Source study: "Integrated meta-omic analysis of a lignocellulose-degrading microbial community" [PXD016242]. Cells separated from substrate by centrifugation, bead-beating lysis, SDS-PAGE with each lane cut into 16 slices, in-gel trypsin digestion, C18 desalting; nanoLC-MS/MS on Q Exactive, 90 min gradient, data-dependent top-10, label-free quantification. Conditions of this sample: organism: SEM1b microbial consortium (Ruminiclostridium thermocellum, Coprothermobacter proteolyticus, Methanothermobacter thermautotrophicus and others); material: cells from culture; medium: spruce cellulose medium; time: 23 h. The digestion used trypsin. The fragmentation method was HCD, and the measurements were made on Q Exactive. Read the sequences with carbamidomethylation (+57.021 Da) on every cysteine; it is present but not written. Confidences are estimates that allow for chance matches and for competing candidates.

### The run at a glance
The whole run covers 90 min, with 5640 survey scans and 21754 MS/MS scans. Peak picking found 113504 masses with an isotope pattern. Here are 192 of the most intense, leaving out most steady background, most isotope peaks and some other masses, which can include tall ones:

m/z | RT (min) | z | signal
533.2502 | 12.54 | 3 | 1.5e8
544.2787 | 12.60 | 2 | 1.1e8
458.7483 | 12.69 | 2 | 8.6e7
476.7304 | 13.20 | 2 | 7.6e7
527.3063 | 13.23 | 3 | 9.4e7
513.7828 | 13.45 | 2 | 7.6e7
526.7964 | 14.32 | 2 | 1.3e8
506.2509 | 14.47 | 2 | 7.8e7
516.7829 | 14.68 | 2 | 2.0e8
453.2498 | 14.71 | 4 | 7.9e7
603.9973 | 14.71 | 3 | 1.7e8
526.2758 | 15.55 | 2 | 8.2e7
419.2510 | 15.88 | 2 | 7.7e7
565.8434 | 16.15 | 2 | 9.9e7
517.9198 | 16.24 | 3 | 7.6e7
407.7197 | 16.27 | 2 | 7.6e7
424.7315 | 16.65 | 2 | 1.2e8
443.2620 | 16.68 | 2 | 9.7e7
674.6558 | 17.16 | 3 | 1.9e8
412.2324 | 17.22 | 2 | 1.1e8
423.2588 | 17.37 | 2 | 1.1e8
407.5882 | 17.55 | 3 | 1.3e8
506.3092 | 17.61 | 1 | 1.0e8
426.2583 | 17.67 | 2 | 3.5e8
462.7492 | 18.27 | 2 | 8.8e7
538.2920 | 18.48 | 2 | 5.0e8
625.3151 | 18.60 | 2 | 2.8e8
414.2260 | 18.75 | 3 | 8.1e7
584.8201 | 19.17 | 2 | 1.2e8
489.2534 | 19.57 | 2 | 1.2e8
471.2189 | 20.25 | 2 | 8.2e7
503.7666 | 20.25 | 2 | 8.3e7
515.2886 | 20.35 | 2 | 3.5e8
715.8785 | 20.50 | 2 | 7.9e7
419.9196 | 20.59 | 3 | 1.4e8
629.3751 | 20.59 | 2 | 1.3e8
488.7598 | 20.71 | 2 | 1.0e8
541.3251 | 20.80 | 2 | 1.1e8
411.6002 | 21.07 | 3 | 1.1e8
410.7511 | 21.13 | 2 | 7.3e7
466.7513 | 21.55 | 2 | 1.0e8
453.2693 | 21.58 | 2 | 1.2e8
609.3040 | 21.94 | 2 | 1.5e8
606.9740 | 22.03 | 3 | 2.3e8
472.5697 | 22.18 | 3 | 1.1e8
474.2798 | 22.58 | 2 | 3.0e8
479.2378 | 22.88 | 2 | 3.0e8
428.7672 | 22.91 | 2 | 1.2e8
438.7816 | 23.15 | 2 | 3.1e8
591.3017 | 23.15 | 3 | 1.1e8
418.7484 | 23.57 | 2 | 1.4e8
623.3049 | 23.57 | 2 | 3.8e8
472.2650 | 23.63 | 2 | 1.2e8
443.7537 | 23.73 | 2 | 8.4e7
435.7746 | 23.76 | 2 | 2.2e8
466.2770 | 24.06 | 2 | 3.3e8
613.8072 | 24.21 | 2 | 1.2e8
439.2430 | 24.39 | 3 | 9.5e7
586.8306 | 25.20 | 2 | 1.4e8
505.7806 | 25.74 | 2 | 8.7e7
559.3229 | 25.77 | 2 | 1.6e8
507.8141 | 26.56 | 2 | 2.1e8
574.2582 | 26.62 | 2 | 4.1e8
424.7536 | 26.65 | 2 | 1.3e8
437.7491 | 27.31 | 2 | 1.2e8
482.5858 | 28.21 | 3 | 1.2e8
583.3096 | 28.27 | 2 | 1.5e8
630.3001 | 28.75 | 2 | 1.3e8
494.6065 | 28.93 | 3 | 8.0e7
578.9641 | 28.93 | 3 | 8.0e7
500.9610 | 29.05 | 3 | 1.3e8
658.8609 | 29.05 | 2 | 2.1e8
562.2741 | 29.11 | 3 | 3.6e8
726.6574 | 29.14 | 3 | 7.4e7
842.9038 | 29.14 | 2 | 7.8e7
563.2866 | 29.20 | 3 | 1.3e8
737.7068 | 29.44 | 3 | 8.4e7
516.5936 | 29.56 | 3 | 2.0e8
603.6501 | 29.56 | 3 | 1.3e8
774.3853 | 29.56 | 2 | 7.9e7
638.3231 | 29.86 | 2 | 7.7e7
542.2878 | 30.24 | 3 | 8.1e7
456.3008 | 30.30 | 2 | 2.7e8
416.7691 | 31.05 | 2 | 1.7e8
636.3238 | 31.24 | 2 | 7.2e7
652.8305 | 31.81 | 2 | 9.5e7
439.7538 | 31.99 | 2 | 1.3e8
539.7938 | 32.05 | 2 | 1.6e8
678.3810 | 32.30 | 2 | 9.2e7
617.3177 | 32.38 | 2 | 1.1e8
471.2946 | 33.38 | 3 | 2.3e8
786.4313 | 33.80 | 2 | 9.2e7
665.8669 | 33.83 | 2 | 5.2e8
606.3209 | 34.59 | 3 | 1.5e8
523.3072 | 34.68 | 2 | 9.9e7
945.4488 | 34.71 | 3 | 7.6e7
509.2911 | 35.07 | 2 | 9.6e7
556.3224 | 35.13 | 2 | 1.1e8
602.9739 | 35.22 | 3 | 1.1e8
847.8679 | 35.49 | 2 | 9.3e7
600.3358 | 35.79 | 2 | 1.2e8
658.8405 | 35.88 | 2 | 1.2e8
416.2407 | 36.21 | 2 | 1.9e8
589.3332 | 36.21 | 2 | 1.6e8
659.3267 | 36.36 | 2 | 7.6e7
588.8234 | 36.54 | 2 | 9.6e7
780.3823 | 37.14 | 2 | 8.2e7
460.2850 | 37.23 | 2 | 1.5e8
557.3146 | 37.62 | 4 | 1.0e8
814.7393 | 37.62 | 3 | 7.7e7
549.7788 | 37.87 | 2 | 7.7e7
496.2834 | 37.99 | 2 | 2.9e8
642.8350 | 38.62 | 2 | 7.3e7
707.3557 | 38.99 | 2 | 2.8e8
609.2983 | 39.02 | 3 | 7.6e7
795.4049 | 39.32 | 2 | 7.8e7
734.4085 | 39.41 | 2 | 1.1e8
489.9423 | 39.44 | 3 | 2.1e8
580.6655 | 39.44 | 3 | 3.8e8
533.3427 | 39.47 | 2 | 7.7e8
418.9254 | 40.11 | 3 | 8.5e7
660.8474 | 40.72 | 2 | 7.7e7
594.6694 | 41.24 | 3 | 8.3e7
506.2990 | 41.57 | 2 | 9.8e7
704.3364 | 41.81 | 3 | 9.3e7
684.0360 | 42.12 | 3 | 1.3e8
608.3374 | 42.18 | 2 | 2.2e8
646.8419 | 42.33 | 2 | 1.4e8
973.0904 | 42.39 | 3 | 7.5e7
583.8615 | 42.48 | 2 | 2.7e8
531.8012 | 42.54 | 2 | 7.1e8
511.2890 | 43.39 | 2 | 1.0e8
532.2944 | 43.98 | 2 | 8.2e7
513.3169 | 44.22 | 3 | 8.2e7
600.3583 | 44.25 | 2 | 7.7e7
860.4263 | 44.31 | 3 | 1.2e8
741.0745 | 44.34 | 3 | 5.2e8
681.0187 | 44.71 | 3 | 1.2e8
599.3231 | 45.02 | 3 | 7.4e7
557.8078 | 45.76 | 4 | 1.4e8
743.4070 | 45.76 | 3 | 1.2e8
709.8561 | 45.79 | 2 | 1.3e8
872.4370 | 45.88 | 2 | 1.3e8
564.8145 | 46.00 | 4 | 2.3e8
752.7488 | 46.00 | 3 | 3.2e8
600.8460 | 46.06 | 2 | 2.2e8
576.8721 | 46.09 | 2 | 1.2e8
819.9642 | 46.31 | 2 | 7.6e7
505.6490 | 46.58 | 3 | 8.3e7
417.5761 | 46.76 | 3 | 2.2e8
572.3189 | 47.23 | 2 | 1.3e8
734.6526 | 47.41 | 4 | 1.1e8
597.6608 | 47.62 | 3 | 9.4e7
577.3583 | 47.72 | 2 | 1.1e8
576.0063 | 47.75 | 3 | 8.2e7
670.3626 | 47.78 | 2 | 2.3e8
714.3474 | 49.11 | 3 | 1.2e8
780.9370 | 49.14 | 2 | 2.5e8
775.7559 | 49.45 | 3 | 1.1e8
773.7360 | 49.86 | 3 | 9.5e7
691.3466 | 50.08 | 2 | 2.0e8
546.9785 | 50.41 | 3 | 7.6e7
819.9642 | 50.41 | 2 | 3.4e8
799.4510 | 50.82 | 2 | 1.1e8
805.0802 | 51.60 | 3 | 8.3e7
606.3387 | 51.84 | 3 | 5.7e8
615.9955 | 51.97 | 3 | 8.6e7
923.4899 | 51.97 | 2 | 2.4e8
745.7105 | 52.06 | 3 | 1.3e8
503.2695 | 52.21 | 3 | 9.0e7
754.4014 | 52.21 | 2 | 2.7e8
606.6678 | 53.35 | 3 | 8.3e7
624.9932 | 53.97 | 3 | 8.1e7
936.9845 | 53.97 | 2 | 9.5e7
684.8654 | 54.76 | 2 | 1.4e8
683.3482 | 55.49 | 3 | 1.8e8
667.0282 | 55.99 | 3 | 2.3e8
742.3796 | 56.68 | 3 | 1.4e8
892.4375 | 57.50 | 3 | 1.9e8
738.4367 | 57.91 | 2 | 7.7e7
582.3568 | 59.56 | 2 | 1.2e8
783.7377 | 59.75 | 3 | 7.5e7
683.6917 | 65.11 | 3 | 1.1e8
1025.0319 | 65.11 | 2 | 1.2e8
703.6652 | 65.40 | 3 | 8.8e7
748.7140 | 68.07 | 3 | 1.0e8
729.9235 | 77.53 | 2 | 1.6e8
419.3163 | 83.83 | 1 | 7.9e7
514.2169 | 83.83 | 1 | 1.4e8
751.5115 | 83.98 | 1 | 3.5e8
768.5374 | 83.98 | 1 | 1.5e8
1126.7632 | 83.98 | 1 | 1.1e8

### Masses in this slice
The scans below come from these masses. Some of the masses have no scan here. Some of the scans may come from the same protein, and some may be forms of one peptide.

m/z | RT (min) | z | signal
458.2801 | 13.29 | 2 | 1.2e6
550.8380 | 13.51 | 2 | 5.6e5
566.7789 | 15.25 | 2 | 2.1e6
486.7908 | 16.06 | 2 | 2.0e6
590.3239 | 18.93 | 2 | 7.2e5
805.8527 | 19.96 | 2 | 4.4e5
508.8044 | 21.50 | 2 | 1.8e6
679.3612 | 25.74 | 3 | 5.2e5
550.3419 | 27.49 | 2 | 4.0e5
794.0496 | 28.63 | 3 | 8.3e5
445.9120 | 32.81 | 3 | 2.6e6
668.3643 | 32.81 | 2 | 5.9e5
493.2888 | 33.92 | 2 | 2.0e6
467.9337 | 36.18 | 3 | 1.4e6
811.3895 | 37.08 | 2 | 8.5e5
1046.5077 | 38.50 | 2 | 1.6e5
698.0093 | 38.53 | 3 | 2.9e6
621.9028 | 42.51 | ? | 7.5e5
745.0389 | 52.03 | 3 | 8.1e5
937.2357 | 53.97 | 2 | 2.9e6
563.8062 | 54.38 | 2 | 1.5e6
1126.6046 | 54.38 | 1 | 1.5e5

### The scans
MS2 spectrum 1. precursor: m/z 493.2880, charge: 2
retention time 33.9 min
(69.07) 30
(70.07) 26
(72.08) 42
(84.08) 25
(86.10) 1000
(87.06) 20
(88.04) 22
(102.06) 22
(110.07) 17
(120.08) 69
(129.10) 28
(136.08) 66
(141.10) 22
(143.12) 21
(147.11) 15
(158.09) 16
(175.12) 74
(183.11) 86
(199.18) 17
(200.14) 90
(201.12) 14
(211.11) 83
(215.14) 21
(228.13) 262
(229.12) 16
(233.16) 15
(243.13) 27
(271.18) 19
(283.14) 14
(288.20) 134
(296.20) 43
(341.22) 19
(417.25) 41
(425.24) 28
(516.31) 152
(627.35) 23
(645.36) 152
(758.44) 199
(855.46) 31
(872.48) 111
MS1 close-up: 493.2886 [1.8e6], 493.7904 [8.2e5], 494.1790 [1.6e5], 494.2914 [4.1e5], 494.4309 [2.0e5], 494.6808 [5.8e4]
Identified fragments: y1 +R 175.12 | y2 +I 288.20 | y3 +E 417.25 | y4 +V 516.31 | y5 +E 645.36 | y6 +L 758.44 | y7 +N 872.48 | b2 +IN 228.13 | b3 +L 341.22 | y1-NH3 158.09 | y2-NH3 271.18 | y5-H2O 627.35 | y7-NH3 855.46 | b2-NH3 211.11 | a2 200.14 | internal-EV-CO 201.12 | internal-LE-CO 215.14 | internal-EV 229.12 | internal-LE 243.13 | immonium V 72.08 | immonium L/I 86.10 | immonium N 87.06 | immonium E 102.06
Possible peptides:
1. INLEVEIR: 0.99
From: Outer membrane efflux protein (Cthe_1764, A3DGA6, Acetivibrio thermocellus)

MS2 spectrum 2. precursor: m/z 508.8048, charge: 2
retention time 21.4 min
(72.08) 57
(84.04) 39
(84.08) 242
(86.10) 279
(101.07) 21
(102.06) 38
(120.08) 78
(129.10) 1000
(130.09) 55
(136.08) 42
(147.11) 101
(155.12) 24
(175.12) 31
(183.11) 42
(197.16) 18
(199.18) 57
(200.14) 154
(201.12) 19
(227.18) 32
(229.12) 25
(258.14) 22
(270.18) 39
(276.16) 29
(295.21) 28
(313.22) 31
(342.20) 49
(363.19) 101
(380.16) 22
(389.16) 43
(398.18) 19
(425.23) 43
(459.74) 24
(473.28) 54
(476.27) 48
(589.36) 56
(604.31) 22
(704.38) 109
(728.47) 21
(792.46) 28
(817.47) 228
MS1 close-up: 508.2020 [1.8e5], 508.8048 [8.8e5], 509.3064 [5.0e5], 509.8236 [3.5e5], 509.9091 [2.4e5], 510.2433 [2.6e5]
Identified fragments: y1 +K 147.11 | y2 +E 276.16 | y3 +S 363.19 | y4 +L 476.27 | y5 +I 589.36 | y6 +D 704.38 | y7 +L 817.47 | y8^2 +K 473.28 | b2 +AK 200.14 | b3 +L 313.22 | y1-H2O 129.10 | y1-NH3 130.09 | y2-H2O 258.14 | b2-NH3 183.11 | b3-H2O 295.21 | internal-LDI 342.20 | immonium E-H2O 84.04 | immonium K-NH3 84.08 | immonium L/I 86.10 | immonium E 102.06
Possible peptides:
1. AKLDILSEK: 0.99
From: Outer membrane efflux protein (Cthe_1764, A3DGA6, Acetivibrio thermocellus)

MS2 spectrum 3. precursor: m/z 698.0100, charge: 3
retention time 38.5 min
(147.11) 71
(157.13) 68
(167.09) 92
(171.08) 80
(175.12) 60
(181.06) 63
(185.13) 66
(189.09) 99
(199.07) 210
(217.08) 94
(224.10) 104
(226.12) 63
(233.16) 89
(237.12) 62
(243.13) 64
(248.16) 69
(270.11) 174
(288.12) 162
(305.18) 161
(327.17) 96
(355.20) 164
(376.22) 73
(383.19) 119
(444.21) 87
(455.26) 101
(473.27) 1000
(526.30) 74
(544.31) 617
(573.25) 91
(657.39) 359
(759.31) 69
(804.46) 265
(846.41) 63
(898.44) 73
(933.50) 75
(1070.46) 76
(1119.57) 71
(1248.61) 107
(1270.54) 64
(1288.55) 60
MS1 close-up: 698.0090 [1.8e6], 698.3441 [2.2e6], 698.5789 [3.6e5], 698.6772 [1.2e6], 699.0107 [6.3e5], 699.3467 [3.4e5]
Identified fragments: y1 +K 147.11 | y2 +T 248.16 | y3 +G 305.18 | y4 +A 376.22 | y5 +P 473.27 | y6 +A 544.31 | y7 +L 657.39 | y8 +F 804.46 | y9 +E 933.50 | y11 +DA 1119.57 | y12 +E 1248.61 | y16^2 846.41 | b2 +ES 217.08 | b3 +A 288.12 | b12 1288.55 | y5-H2O 455.26 | y6-H2O 526.30 | b2-H2O 199.07 | b3-H2O 270.11 | b4-H2O 383.19 | b10-H2O 1070.46 | b12-H2O 1270.54 | a2 189.09 | internal-AL-CO 157.13 | internal-AL 185.13 | internal-PAG 226.12 | internal-LE 243.13 | internal-PAGT 327.17 | internal-EDAK 444.21
Possible peptides:
1. ESALEDAKEDAEFLAPAGTK: 0.99
From: Outer membrane efflux protein (Cthe_1764, A3DGA6, Acetivibrio thermocellus)

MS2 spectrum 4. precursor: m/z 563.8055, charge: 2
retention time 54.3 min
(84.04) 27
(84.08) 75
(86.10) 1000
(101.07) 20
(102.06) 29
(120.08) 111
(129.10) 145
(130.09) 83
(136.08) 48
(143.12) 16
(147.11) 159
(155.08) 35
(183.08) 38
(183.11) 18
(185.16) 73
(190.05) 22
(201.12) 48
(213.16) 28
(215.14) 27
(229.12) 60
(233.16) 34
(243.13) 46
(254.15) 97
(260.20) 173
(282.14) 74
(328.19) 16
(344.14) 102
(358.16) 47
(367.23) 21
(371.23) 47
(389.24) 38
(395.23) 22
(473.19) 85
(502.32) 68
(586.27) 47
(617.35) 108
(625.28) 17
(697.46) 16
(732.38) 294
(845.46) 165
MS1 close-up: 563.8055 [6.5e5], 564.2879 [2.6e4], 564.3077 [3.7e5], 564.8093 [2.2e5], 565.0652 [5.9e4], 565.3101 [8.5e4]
Identified fragments: y1 +K 147.11 | y2 +I 260.20 | y3 +E 389.24 | y4 +L 502.32 | y5 +D 617.35 | y6 +D 732.38 | y7 +L 845.46 | b2 +[-17.0265]-QA 183.08 | b3 +V 282.14 | b4 +L 395.23 | b6 +DD 625.28 | y1-H2O 129.10 | y1-NH3 130.09 | y3-H2O 371.23 | a1 84.04 | a2 155.08 | a3 254.15 | a4 367.23 | internal-VL-CO 185.16 | internal-LD-CO 201.12 | internal-VL 213.16 | internal-LE-CO 215.14 | internal-LD 229.12 | internal-LE 243.13 | internal-VLD 328.19 | internal-LDD 344.14 | internal-DLE 358.16 | internal-DDLE 473.19 | immonium K-NH3 84.08 | immonium L/I 86.10 | immonium Q 101.07 | immonium E 102.06
Possible peptides:
1. [-17.0265]-QAVLDDLEIK: 0.99
From: Outer membrane efflux protein (Cthe_1764, A3DGA6, Acetivibrio thermocellus)

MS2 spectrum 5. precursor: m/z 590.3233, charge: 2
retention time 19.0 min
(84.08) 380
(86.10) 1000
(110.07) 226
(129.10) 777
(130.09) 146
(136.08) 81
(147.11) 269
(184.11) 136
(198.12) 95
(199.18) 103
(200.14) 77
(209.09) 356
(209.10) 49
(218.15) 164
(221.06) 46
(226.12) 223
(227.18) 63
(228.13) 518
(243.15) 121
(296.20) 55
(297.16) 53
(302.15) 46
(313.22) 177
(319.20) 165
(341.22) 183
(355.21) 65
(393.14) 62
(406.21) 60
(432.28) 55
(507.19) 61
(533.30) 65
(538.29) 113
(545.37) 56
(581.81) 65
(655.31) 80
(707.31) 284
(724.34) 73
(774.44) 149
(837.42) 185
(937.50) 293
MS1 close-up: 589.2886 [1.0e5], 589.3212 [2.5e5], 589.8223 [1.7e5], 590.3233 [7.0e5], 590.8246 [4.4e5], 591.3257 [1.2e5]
Identified fragments: y1 +K 147.11 | y2 +A 218.15 | y3 +T 319.20 | y4 +L 432.28 | y5 +L 545.37 | y7 +ND 774.44 | y8 +Y 937.50 | y9^2 +K 533.30 | b2 +NK 243.15 | b3 +Y 406.21 | y1-H2O 129.10 | y1-NH3 130.09 | y2-H2O 200.14 | b2-NH3 226.12 | precursor-NH3^2 581.81 | internal-LL-CO 199.18 | internal-LL 227.18 | internal-YND 393.14 | immonium K-NH3 84.08 | immonium L/I 86.10 | immonium Y 136.08
Possible peptides:
1. NKYNDLLTAK: 0.99
From: Outer membrane efflux protein (Cthe_1764, A3DGA6, Acetivibrio thermocellus)

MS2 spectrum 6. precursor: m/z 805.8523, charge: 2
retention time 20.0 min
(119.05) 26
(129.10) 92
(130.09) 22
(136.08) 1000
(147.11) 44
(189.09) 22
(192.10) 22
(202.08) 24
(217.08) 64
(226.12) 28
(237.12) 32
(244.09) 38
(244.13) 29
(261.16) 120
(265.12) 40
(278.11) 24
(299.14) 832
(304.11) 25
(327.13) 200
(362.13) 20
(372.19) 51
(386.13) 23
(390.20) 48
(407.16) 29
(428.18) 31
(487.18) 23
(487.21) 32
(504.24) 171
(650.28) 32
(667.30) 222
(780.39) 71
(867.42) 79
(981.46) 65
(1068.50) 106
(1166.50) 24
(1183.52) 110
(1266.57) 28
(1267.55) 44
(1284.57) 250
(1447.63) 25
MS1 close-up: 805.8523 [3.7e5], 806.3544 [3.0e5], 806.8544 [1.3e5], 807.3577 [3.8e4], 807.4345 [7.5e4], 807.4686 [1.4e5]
Identified fragments: y1 +K 147.11 | y2 +N 261.16 | y3 +E 390.20 | y4 +N 504.24 | y5 +Y 667.30 | y6 +I 780.39 | y7 +S 867.42 | y8 +N 981.46 | y9 +S 1068.50 | y10 +D 1183.52 | y11 +T 1284.57 | y12 +Y 1447.63 | b2 +YY 327.13 | b3 +T 428.18 | y1-H2O 129.10 | y1-NH3 130.09 | y2-NH3 244.13 | y3-H2O 372.19 | y4-NH3 487.21 | y5-NH3 650.28 | y10-NH3 1166.50 | y11-H2O 1266.57 | y11-NH3 1267.55 | a2 299.14 | internal-TD-CO 189.09 | internal-SN 202.08 | internal-TD 217.08 | internal-YT-CO 237.12 | internal-NE 244.09 | internal-YT 265.12 | internal-YN 278.11 | internal-TDS 304.11 | internal-YNE 407.16 | immonium Y 136.08
Possible peptides:
1. YYTDSNSIYNENK: 0.99
From: Outer membrane efflux protein (Cthe_1764, A3DGA6, Acetivibrio thermocellus)

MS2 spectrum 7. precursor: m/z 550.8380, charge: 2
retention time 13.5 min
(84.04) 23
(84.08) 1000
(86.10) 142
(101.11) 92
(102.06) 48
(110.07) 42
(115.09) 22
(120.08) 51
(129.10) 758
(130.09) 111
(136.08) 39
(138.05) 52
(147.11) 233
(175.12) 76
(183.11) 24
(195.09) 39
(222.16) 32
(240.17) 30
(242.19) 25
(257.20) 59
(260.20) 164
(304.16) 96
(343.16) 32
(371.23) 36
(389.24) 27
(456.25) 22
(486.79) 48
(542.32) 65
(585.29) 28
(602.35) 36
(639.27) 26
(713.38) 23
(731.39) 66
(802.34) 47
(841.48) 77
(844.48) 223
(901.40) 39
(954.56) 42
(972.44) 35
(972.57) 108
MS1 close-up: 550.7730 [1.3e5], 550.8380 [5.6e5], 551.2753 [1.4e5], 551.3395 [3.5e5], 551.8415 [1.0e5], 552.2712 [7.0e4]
Identified fragments: y1 +K 147.11 | y2 +L 260.20 | y3 +E 389.24 | y5 +NV 602.35 | y6 +E 731.39 | y7 +L 844.48 | y8 +K 972.57 | y8^2 486.79 | b2 +KK 257.20 | b7 841.48 | b8 +L 954.56 | y1-H2O 129.10 | y1-NH3 130.09 | y2-H2O 242.19 | y3-H2O 371.23 | y6-H2O 713.38 | b2-NH3 240.17 | a1 101.11 | precursor-NH3^2 542.32 | internal-ENV 343.16 | internal-LENV 456.25 | immonium E-H2O 84.04 | immonium K-NH3 84.08 | immonium L/I 86.10 | immonium E 102.06
Possible peptides:
1. KKLENVELK: 0.99
From: Outer membrane efflux protein (Cthe_1764, A3DGA6, Acetivibrio thermocellus)

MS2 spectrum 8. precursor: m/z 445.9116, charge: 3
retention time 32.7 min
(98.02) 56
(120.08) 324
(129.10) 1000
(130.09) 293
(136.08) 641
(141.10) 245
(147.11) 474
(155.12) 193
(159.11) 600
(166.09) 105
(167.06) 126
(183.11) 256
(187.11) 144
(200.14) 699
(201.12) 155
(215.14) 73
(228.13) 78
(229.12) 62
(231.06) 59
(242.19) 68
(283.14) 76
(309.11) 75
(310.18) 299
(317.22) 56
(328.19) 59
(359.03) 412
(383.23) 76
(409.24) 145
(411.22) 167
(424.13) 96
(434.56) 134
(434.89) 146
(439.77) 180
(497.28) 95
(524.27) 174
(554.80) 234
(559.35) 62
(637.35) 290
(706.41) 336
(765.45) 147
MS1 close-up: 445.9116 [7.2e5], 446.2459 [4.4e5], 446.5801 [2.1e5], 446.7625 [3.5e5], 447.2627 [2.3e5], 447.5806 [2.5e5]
Identified fragments: y1 +K 147.11 | y2 +Y 310.18 | y3 +V 409.24 | y4 +D 524.27 | y5 +L 637.35 | y6 +K 765.45 | y6^2 383.23 | y7^2 +L 439.77 | y8^2 +D 497.28 | y9^2 +D 554.80 | b2 +NI 228.13 | y1-H2O 129.10 | y1-NH3 130.09 | a2 200.14 | internal-ID-CO 201.12 | internal-ID 229.12 | internal-DD 231.06 | internal-LK 242.19 | internal-LDV 328.19 | immonium Y 136.08
Possible peptides:
1. NIDDLKLDVYK: 0.99
From: Outer membrane efflux protein (Cthe_1764, A3DGA6, Acetivibrio thermocellus)

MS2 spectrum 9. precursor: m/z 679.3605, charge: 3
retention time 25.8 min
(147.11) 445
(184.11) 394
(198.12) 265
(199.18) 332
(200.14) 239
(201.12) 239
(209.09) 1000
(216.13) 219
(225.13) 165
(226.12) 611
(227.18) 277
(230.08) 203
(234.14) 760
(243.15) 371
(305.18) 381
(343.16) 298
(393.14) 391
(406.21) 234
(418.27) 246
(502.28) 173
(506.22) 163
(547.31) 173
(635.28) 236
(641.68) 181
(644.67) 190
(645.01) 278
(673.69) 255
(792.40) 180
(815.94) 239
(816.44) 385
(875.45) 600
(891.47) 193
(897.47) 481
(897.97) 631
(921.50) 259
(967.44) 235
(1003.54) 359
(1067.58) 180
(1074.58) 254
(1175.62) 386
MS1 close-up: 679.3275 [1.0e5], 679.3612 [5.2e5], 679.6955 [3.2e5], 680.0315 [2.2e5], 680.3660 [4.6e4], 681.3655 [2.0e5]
Against scan 5, the neutral mass is about 856.43 Da heavier. The peaks in common include that scan's b2, b3 and y1. Moved by the same mass: scan 5's y2 to 1074.58 (y10 here), y3 to 1175.62 (y11 here).
Identified fragments: y1 +K 147.11 | y2 +S 234.14 | y3 +A 305.18 | y4 +L 418.27 | y5 +E 547.31 | y8 +DNV 875.45 | y9 +K 1003.54 | y9^2 502.28 | y10 +A 1074.58 | y11 +T 1175.62 | y15^2 815.94 | y16^2 +Y 897.47 | b2 +NK 243.15 | b3 +Y 406.21 | b5 +ND 635.28 | y2-H2O 216.13 | y4-NH3^2 201.12 | b2-H2O 225.13 | b2-NH3 226.12 | precursor-NH3^3 673.69 | internal-LL-CO 199.18 | internal-AK 200.14 | internal-LL 227.18 | internal-ND 230.08 | internal-NDL 343.16 | internal-YND 393.14 | internal-YNDL 506.22 | y15^2+i 816.44 | y16^2+i 897.97
Possible peptides:
1. NKYNDLLTAKDNVELASK: 0.99
From: Outer membrane efflux protein (Cthe_1764, A3DGA6, Acetivibrio thermocellus)

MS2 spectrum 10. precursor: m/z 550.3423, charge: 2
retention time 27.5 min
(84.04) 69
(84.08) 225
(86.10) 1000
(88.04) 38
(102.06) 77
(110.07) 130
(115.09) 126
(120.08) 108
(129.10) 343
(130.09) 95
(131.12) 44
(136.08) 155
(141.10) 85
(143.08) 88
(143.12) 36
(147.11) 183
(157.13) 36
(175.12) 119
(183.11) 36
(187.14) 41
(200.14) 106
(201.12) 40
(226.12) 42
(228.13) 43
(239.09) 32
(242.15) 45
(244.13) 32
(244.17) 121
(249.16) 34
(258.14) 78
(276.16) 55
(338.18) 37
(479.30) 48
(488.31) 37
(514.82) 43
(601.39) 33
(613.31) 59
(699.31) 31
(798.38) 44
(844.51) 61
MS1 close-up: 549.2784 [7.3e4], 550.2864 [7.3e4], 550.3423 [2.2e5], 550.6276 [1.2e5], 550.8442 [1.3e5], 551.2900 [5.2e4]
Identified fragments: y1 +K 147.11 | y2 +E 276.16 | y4 +LV 488.31 | y5 +L 601.39 | y7 +DK 844.51 | y8^2 +L 479.30 | y9^2 +A 514.82 | b2 +AA 143.08 | y1-H2O 129.10 | y1-NH3 130.09 | y2-H2O 258.14 | a2 115.09 | internal-DK 244.13 | immonium E-H2O 84.04 | immonium K-NH3 84.08 | immonium L/I 86.10 | immonium D 88.04 | immonium E 102.06
Possible peptides:
1. AALDKLLVEK: 0.99
From: Outer membrane efflux protein (Cthe_1764, A3DGA6, Acetivibrio thermocellus)

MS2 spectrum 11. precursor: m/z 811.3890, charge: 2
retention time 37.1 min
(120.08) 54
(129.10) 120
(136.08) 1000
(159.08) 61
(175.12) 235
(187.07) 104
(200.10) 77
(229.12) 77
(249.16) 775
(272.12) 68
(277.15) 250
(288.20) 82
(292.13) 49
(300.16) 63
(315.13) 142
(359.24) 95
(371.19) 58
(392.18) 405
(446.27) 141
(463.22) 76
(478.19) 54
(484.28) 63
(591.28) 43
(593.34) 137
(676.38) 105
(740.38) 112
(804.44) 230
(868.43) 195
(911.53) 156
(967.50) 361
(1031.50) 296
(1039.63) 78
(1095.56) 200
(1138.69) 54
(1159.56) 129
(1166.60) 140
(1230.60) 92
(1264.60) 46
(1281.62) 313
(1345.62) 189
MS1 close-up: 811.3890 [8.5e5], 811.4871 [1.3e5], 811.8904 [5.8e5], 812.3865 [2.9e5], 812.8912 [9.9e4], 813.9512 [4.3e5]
Identified fragments: y1 +R 175.12 | y2 +I 288.20 | y3 +A 359.24 | y4 +S 446.27 | y5 +F 593.34 | y6 +M[+15.9949] 740.38 | y7 +Q 868.43 | y8 +Y 1031.50 | y9 +Q 1159.56 | y10 +A 1230.60 | y11 +D 1345.62 | b2 +YL 277.15 | b3 +D 392.18 | b4 +A 463.22 | b5 +Q 591.28 | y6-CH4SO 676.38 | y7-CH4SO 804.44 | y8-CH4SO 967.50 | y9-CH4SO 1095.56 | y10-CH4SO 1166.60 | y11-CH4SO 1281.62 | a2 249.16 | internal-SA 159.08 | internal-DA 187.07 | internal-AQ 200.10 | internal-LD 229.12 | internal-QY 292.13 | internal-LDA 300.16 | internal-DAQ 315.13 | internal-DAQY 478.19 | immonium F 120.08 | immonium Y 136.08
Possible peptides:
1. YLDAQYQM[+15.9949]FSAIR: 0.99
From: Outer membrane efflux protein (Cthe_1764, A3DGA6, Acetivibrio thermocellus)

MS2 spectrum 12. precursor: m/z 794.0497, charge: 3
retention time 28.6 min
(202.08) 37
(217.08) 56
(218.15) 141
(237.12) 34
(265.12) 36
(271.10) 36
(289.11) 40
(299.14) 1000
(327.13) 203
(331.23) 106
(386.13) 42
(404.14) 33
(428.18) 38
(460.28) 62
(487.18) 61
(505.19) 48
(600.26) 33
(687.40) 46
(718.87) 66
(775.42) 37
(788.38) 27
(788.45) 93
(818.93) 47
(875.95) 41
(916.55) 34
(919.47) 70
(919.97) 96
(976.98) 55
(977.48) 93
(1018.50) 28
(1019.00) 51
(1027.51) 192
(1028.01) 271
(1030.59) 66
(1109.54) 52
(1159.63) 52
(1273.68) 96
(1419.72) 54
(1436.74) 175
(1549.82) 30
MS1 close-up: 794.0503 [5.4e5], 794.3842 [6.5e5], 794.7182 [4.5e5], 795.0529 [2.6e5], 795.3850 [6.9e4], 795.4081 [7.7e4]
Against scan 6, the neutral mass is about 769.44 Da heavier. Shared peaks include scan 6's b2 and b3. Shifted by that mass: scan 6's y1 to 916.55 (y8 here), y2 to 1030.59 (y9 here), y3 to 1159.63 (y10 here), y4 to 1273.68 (y11 here), y5 to 1436.74 (y12 here).
Identified fragments: y2 +AK 218.15 | y3 +L 331.23 | y4 +E 460.28 | y6 +NL 687.40 | y7 +T 788.45 | y8 +K 916.55 | y9 +N 1030.59 | y10 +E 1159.63 | y11 +N 1273.68 | y12 +Y 1436.74 | y12^2 718.87 | y13 +I 1549.82 | y13^2 775.42 | y14^2 +S 818.93 | y15^2 +N 875.95 | y16^2 +S 919.47 | y17^2 +D 976.98 | y18^2 +T 1027.51 | b2 +YY 327.13 | b3 +T 428.18 | y12-NH3 1419.72 | y18-H2O^2 1018.50 | y18-NH3^2 1019.00 | a2 299.14 | precursor-NH3^3 788.38 | internal-SN 202.08 | internal-TD 217.08 | internal-YT-CO 237.12 | internal-YT 265.12 | internal-SNS-H2O 271.10 | internal-SNS 289.11 | internal-DSNS 404.14 | y16^2+i 919.97 | y17^2+i 977.48 | y18^2+i 1028.01
Possible peptides:
1. YYTDSNSIYNENKTNLELAK: 0.99
From: Outer membrane efflux protein (Cthe_1764, A3DGA6, Acetivibrio thermocellus)

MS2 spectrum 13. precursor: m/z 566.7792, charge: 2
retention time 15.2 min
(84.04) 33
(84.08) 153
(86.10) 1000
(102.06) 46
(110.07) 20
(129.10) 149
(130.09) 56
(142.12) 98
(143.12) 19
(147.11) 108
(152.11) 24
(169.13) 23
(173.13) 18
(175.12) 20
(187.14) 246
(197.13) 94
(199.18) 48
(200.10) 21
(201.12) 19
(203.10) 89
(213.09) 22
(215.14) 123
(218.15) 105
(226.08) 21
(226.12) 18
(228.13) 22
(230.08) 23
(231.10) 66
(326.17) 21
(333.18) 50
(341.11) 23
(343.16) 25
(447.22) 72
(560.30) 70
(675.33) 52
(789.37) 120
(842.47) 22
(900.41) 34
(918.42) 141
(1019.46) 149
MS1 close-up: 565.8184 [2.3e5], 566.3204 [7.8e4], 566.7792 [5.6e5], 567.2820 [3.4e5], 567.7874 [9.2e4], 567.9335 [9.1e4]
Identified fragments: y1 +K 147.11 | y2 +A 218.15 | y3 +D 333.18 | y4 +N 447.22 | y5 +L 560.30 | y6 +D 675.33 | y7 +N 789.37 | y8 +E 918.42 | y9 +T 1019.46 | b2 +IT 215.14 | y1-H2O 129.10 | y1-NH3 130.09 | y2-NH3 201.12 | y8-H2O 900.41 | b2-H2O 197.13 | b3-H2O 326.17 | a2 187.14 | internal-TE-CO 203.10 | internal-TE-H2O 213.09 | internal-LN 228.13 | internal-ND 230.08 | internal-TE 231.10 | internal-NDL 343.16 | immonium E-H2O 84.04 | immonium K-NH3 84.08 | immonium L/I 86.10 | immonium E 102.06
Possible peptides:
1. ITENDLNDAK: 0.99
From: Outer membrane efflux protein (Cthe_1764, A3DGA6, Acetivibrio thermocellus)

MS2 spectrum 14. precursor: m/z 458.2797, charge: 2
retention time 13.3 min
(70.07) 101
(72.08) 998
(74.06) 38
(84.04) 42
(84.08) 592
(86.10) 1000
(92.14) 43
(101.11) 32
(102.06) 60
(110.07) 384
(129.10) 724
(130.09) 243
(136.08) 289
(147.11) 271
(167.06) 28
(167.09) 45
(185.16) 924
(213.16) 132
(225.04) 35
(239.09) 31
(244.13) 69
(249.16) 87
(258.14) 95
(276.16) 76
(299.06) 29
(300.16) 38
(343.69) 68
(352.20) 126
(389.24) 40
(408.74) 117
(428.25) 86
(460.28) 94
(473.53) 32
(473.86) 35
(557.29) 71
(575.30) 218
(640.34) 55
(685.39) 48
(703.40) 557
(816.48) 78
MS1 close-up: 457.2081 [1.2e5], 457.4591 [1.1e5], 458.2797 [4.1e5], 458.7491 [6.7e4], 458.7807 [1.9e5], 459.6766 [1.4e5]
Identified fragments: y1 +K 147.11 | y2 +E 276.16 | y3 +I 389.24 | y4 +A 460.28 | y5 +D 575.30 | y6 +K 703.40 | y6^2 352.20 | y7 +I 816.48 | y7^2 408.74 | b2 +VI 213.16 | y1-H2O 129.10 | y1-NH3 130.09 | y2-H2O 258.14 | y5-H2O 557.29 | y6-H2O 685.39 | y6-NH3^2 343.69 | a2 185.16 | internal-KD 244.13 | internal-DAI 300.16 | internal-IKDA 428.25 | immonium V 72.08 | immonium E-H2O 84.04 | immonium K-NH3 84.08 | immonium L/I 86.10 | immonium K 101.11 | immonium E 102.06
Possible peptides:
1. VIKDAIEK: 0.99
From: Outer membrane efflux protein (Cthe_1764, A3DGA6, Acetivibrio thermocellus)

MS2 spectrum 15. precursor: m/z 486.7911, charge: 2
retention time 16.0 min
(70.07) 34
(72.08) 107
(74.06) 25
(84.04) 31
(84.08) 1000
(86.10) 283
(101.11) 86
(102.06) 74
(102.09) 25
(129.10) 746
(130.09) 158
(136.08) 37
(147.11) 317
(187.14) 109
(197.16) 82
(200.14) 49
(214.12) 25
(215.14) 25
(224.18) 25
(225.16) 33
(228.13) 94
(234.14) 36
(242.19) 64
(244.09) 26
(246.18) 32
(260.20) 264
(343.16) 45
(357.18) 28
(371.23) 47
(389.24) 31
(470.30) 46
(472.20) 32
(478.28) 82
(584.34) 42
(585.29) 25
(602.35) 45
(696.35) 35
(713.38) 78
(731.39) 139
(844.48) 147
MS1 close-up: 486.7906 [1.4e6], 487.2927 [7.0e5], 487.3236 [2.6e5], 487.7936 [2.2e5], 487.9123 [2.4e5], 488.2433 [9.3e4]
Relative to scan 7, this peptide measures about 128.09 Da lighter. Shared peaks include scan 7's y1, y2, y3, y5, y6 and y7. Moved by the same mass: scan 7's b7 to 713.38 (b6 here).
Identified fragments: y1 +K 147.11 | y2 +L 260.20 | y3 +E 389.24 | y5 +NV 602.35 | y6 +E 731.39 | y7 +L 844.48 | b2 +KL 242.19 | b3 +E 371.23 | b5 +NV 584.34 | b6 +E 713.38 | y1-H2O 129.10 | y1-NH3 130.09 | y4-H2O 470.30 | b2-H2O 224.18 | b2-NH3 225.16 | b6-NH3 696.35 | a1 101.11 | precursor-NH3^2 478.28 | internal-NV 214.12 | internal-EN 244.09 | internal-ENV 343.16 | internal-LEN 357.18 | internal-ENVE 472.20 | immonium V 72.08 | immonium E-H2O 84.04 | immonium K-NH3 84.08 | immonium L/I 86.10 | immonium E 102.06
Possible peptides:
1. KLENVELK: 0.99
From: Outer membrane efflux protein (Cthe_1764, A3DGA6, Acetivibrio thermocellus)

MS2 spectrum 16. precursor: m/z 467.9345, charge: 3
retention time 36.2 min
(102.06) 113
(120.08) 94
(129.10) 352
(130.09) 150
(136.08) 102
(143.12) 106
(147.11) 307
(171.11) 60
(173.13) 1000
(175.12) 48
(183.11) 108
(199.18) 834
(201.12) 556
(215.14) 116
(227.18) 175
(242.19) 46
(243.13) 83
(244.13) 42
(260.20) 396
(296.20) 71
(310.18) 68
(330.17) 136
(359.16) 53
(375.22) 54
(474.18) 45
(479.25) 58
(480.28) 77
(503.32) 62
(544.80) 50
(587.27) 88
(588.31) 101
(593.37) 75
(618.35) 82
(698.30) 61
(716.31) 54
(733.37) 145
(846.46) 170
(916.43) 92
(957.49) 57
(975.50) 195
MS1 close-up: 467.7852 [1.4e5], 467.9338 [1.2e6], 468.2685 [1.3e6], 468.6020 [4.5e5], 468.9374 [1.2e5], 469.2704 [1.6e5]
Identified fragments: y1 +K 147.11 | y2 +L 260.20 | y3 +D 375.22 | y4 +K 503.32 | y5 +D 618.35 | y6 +D 733.37 | y7 +L 846.46 | y8 +E 975.50 | y9^2 +L 544.80 | y10^2 +S 588.31 | b2 +LL 227.18 | y1-H2O 129.10 | y1-NH3 130.09 | y2-H2O 242.19 | y8-H2O 957.49 | y8-H2O^2 479.25 | b3-H2O 296.20 | a2 199.18 | internal-LS-CO 173.13 | internal-LS-H2O 183.11 | internal-LS 201.12 | internal-LE-CO 215.14 | internal-LE 243.13 | internal-DK 244.13 | internal-SLE 330.17 | internal-DDK 359.16 | internal-DDKD 474.18 | immonium E 102.06
Possible peptides:
1. LLSLELDDKDLK: 0.99
From: Outer membrane efflux protein (Cthe_1764, A3DGA6, Acetivibrio thermocellus)

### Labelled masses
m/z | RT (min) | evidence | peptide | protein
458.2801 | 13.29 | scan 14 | VIKDAIEK | Outer membrane efflux protein (A3DGA6)
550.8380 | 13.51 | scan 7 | KKLENVELK | Outer membrane efflux protein (A3DGA6)
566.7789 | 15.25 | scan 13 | ITENDLNDAK | Outer membrane efflux protein (A3DGA6)
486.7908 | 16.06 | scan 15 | KLENVELK | Outer membrane efflux protein (A3DGA6)
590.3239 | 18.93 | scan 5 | NKYNDLLTAK | Outer membrane efflux protein (A3DGA6)
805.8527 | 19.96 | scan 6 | YYTDSNSIYNENK | Outer membrane efflux protein (A3DGA6)
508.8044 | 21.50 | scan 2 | AKLDILSEK | Outer membrane efflux protein (A3DGA6)
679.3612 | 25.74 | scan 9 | NKYNDLLTAKDNVELASK | Outer membrane efflux protein (A3DGA6)
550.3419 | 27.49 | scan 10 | AALDKLLVEK | Outer membrane efflux protein (A3DGA6)
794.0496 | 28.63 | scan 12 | YYTDSNSIYNENKTNLELAK | Outer membrane efflux protein (A3DGA6)
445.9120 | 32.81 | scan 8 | NIDDLKLDVYK | Outer membrane efflux protein (A3DGA6)
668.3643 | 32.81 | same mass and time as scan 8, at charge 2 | NIDDLKLDVYK | Outer membrane efflux protein (A3DGA6)
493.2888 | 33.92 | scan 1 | INLEVEIR | Outer membrane efflux protein (A3DGA6)
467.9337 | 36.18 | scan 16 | LLSLELDDKDLK | Outer membrane efflux protein (A3DGA6)
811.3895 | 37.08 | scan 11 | YLDAQYQM[+15.9949]FSAIR | Outer membrane efflux protein (A3DGA6)
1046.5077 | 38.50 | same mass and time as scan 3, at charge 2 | ESALEDAKEDAEFLAPAGTK | Outer membrane efflux protein (A3DGA6)
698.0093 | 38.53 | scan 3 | ESALEDAKEDAEFLAPAGTK | Outer membrane efflux protein (A3DGA6)
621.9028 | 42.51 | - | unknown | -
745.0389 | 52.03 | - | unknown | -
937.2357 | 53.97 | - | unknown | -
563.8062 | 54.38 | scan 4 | [-17.0265]-QAVLDDLEIK | Outer membrane efflux protein (A3DGA6)
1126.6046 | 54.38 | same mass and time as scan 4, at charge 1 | [-17.0265]-QAVLDDLEIK | Outer membrane efflux protein (A3DGA6)

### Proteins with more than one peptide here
- Scans 1, 2, 3, 4, 5, 6, 7, 8, 9, 10, 11, 12, 13, 14, 15 and 16: 16 peptides of Outer membrane efflux protein (Cthe_1764, A3DGA6, Acetivibrio thermocellus). These scans cover residues 45-54, 57-76, 107-127, 134-142, 155-164, 191-202, 220-227, 251-270, 278-303, 310-318 and 336-348 of its 362 residues.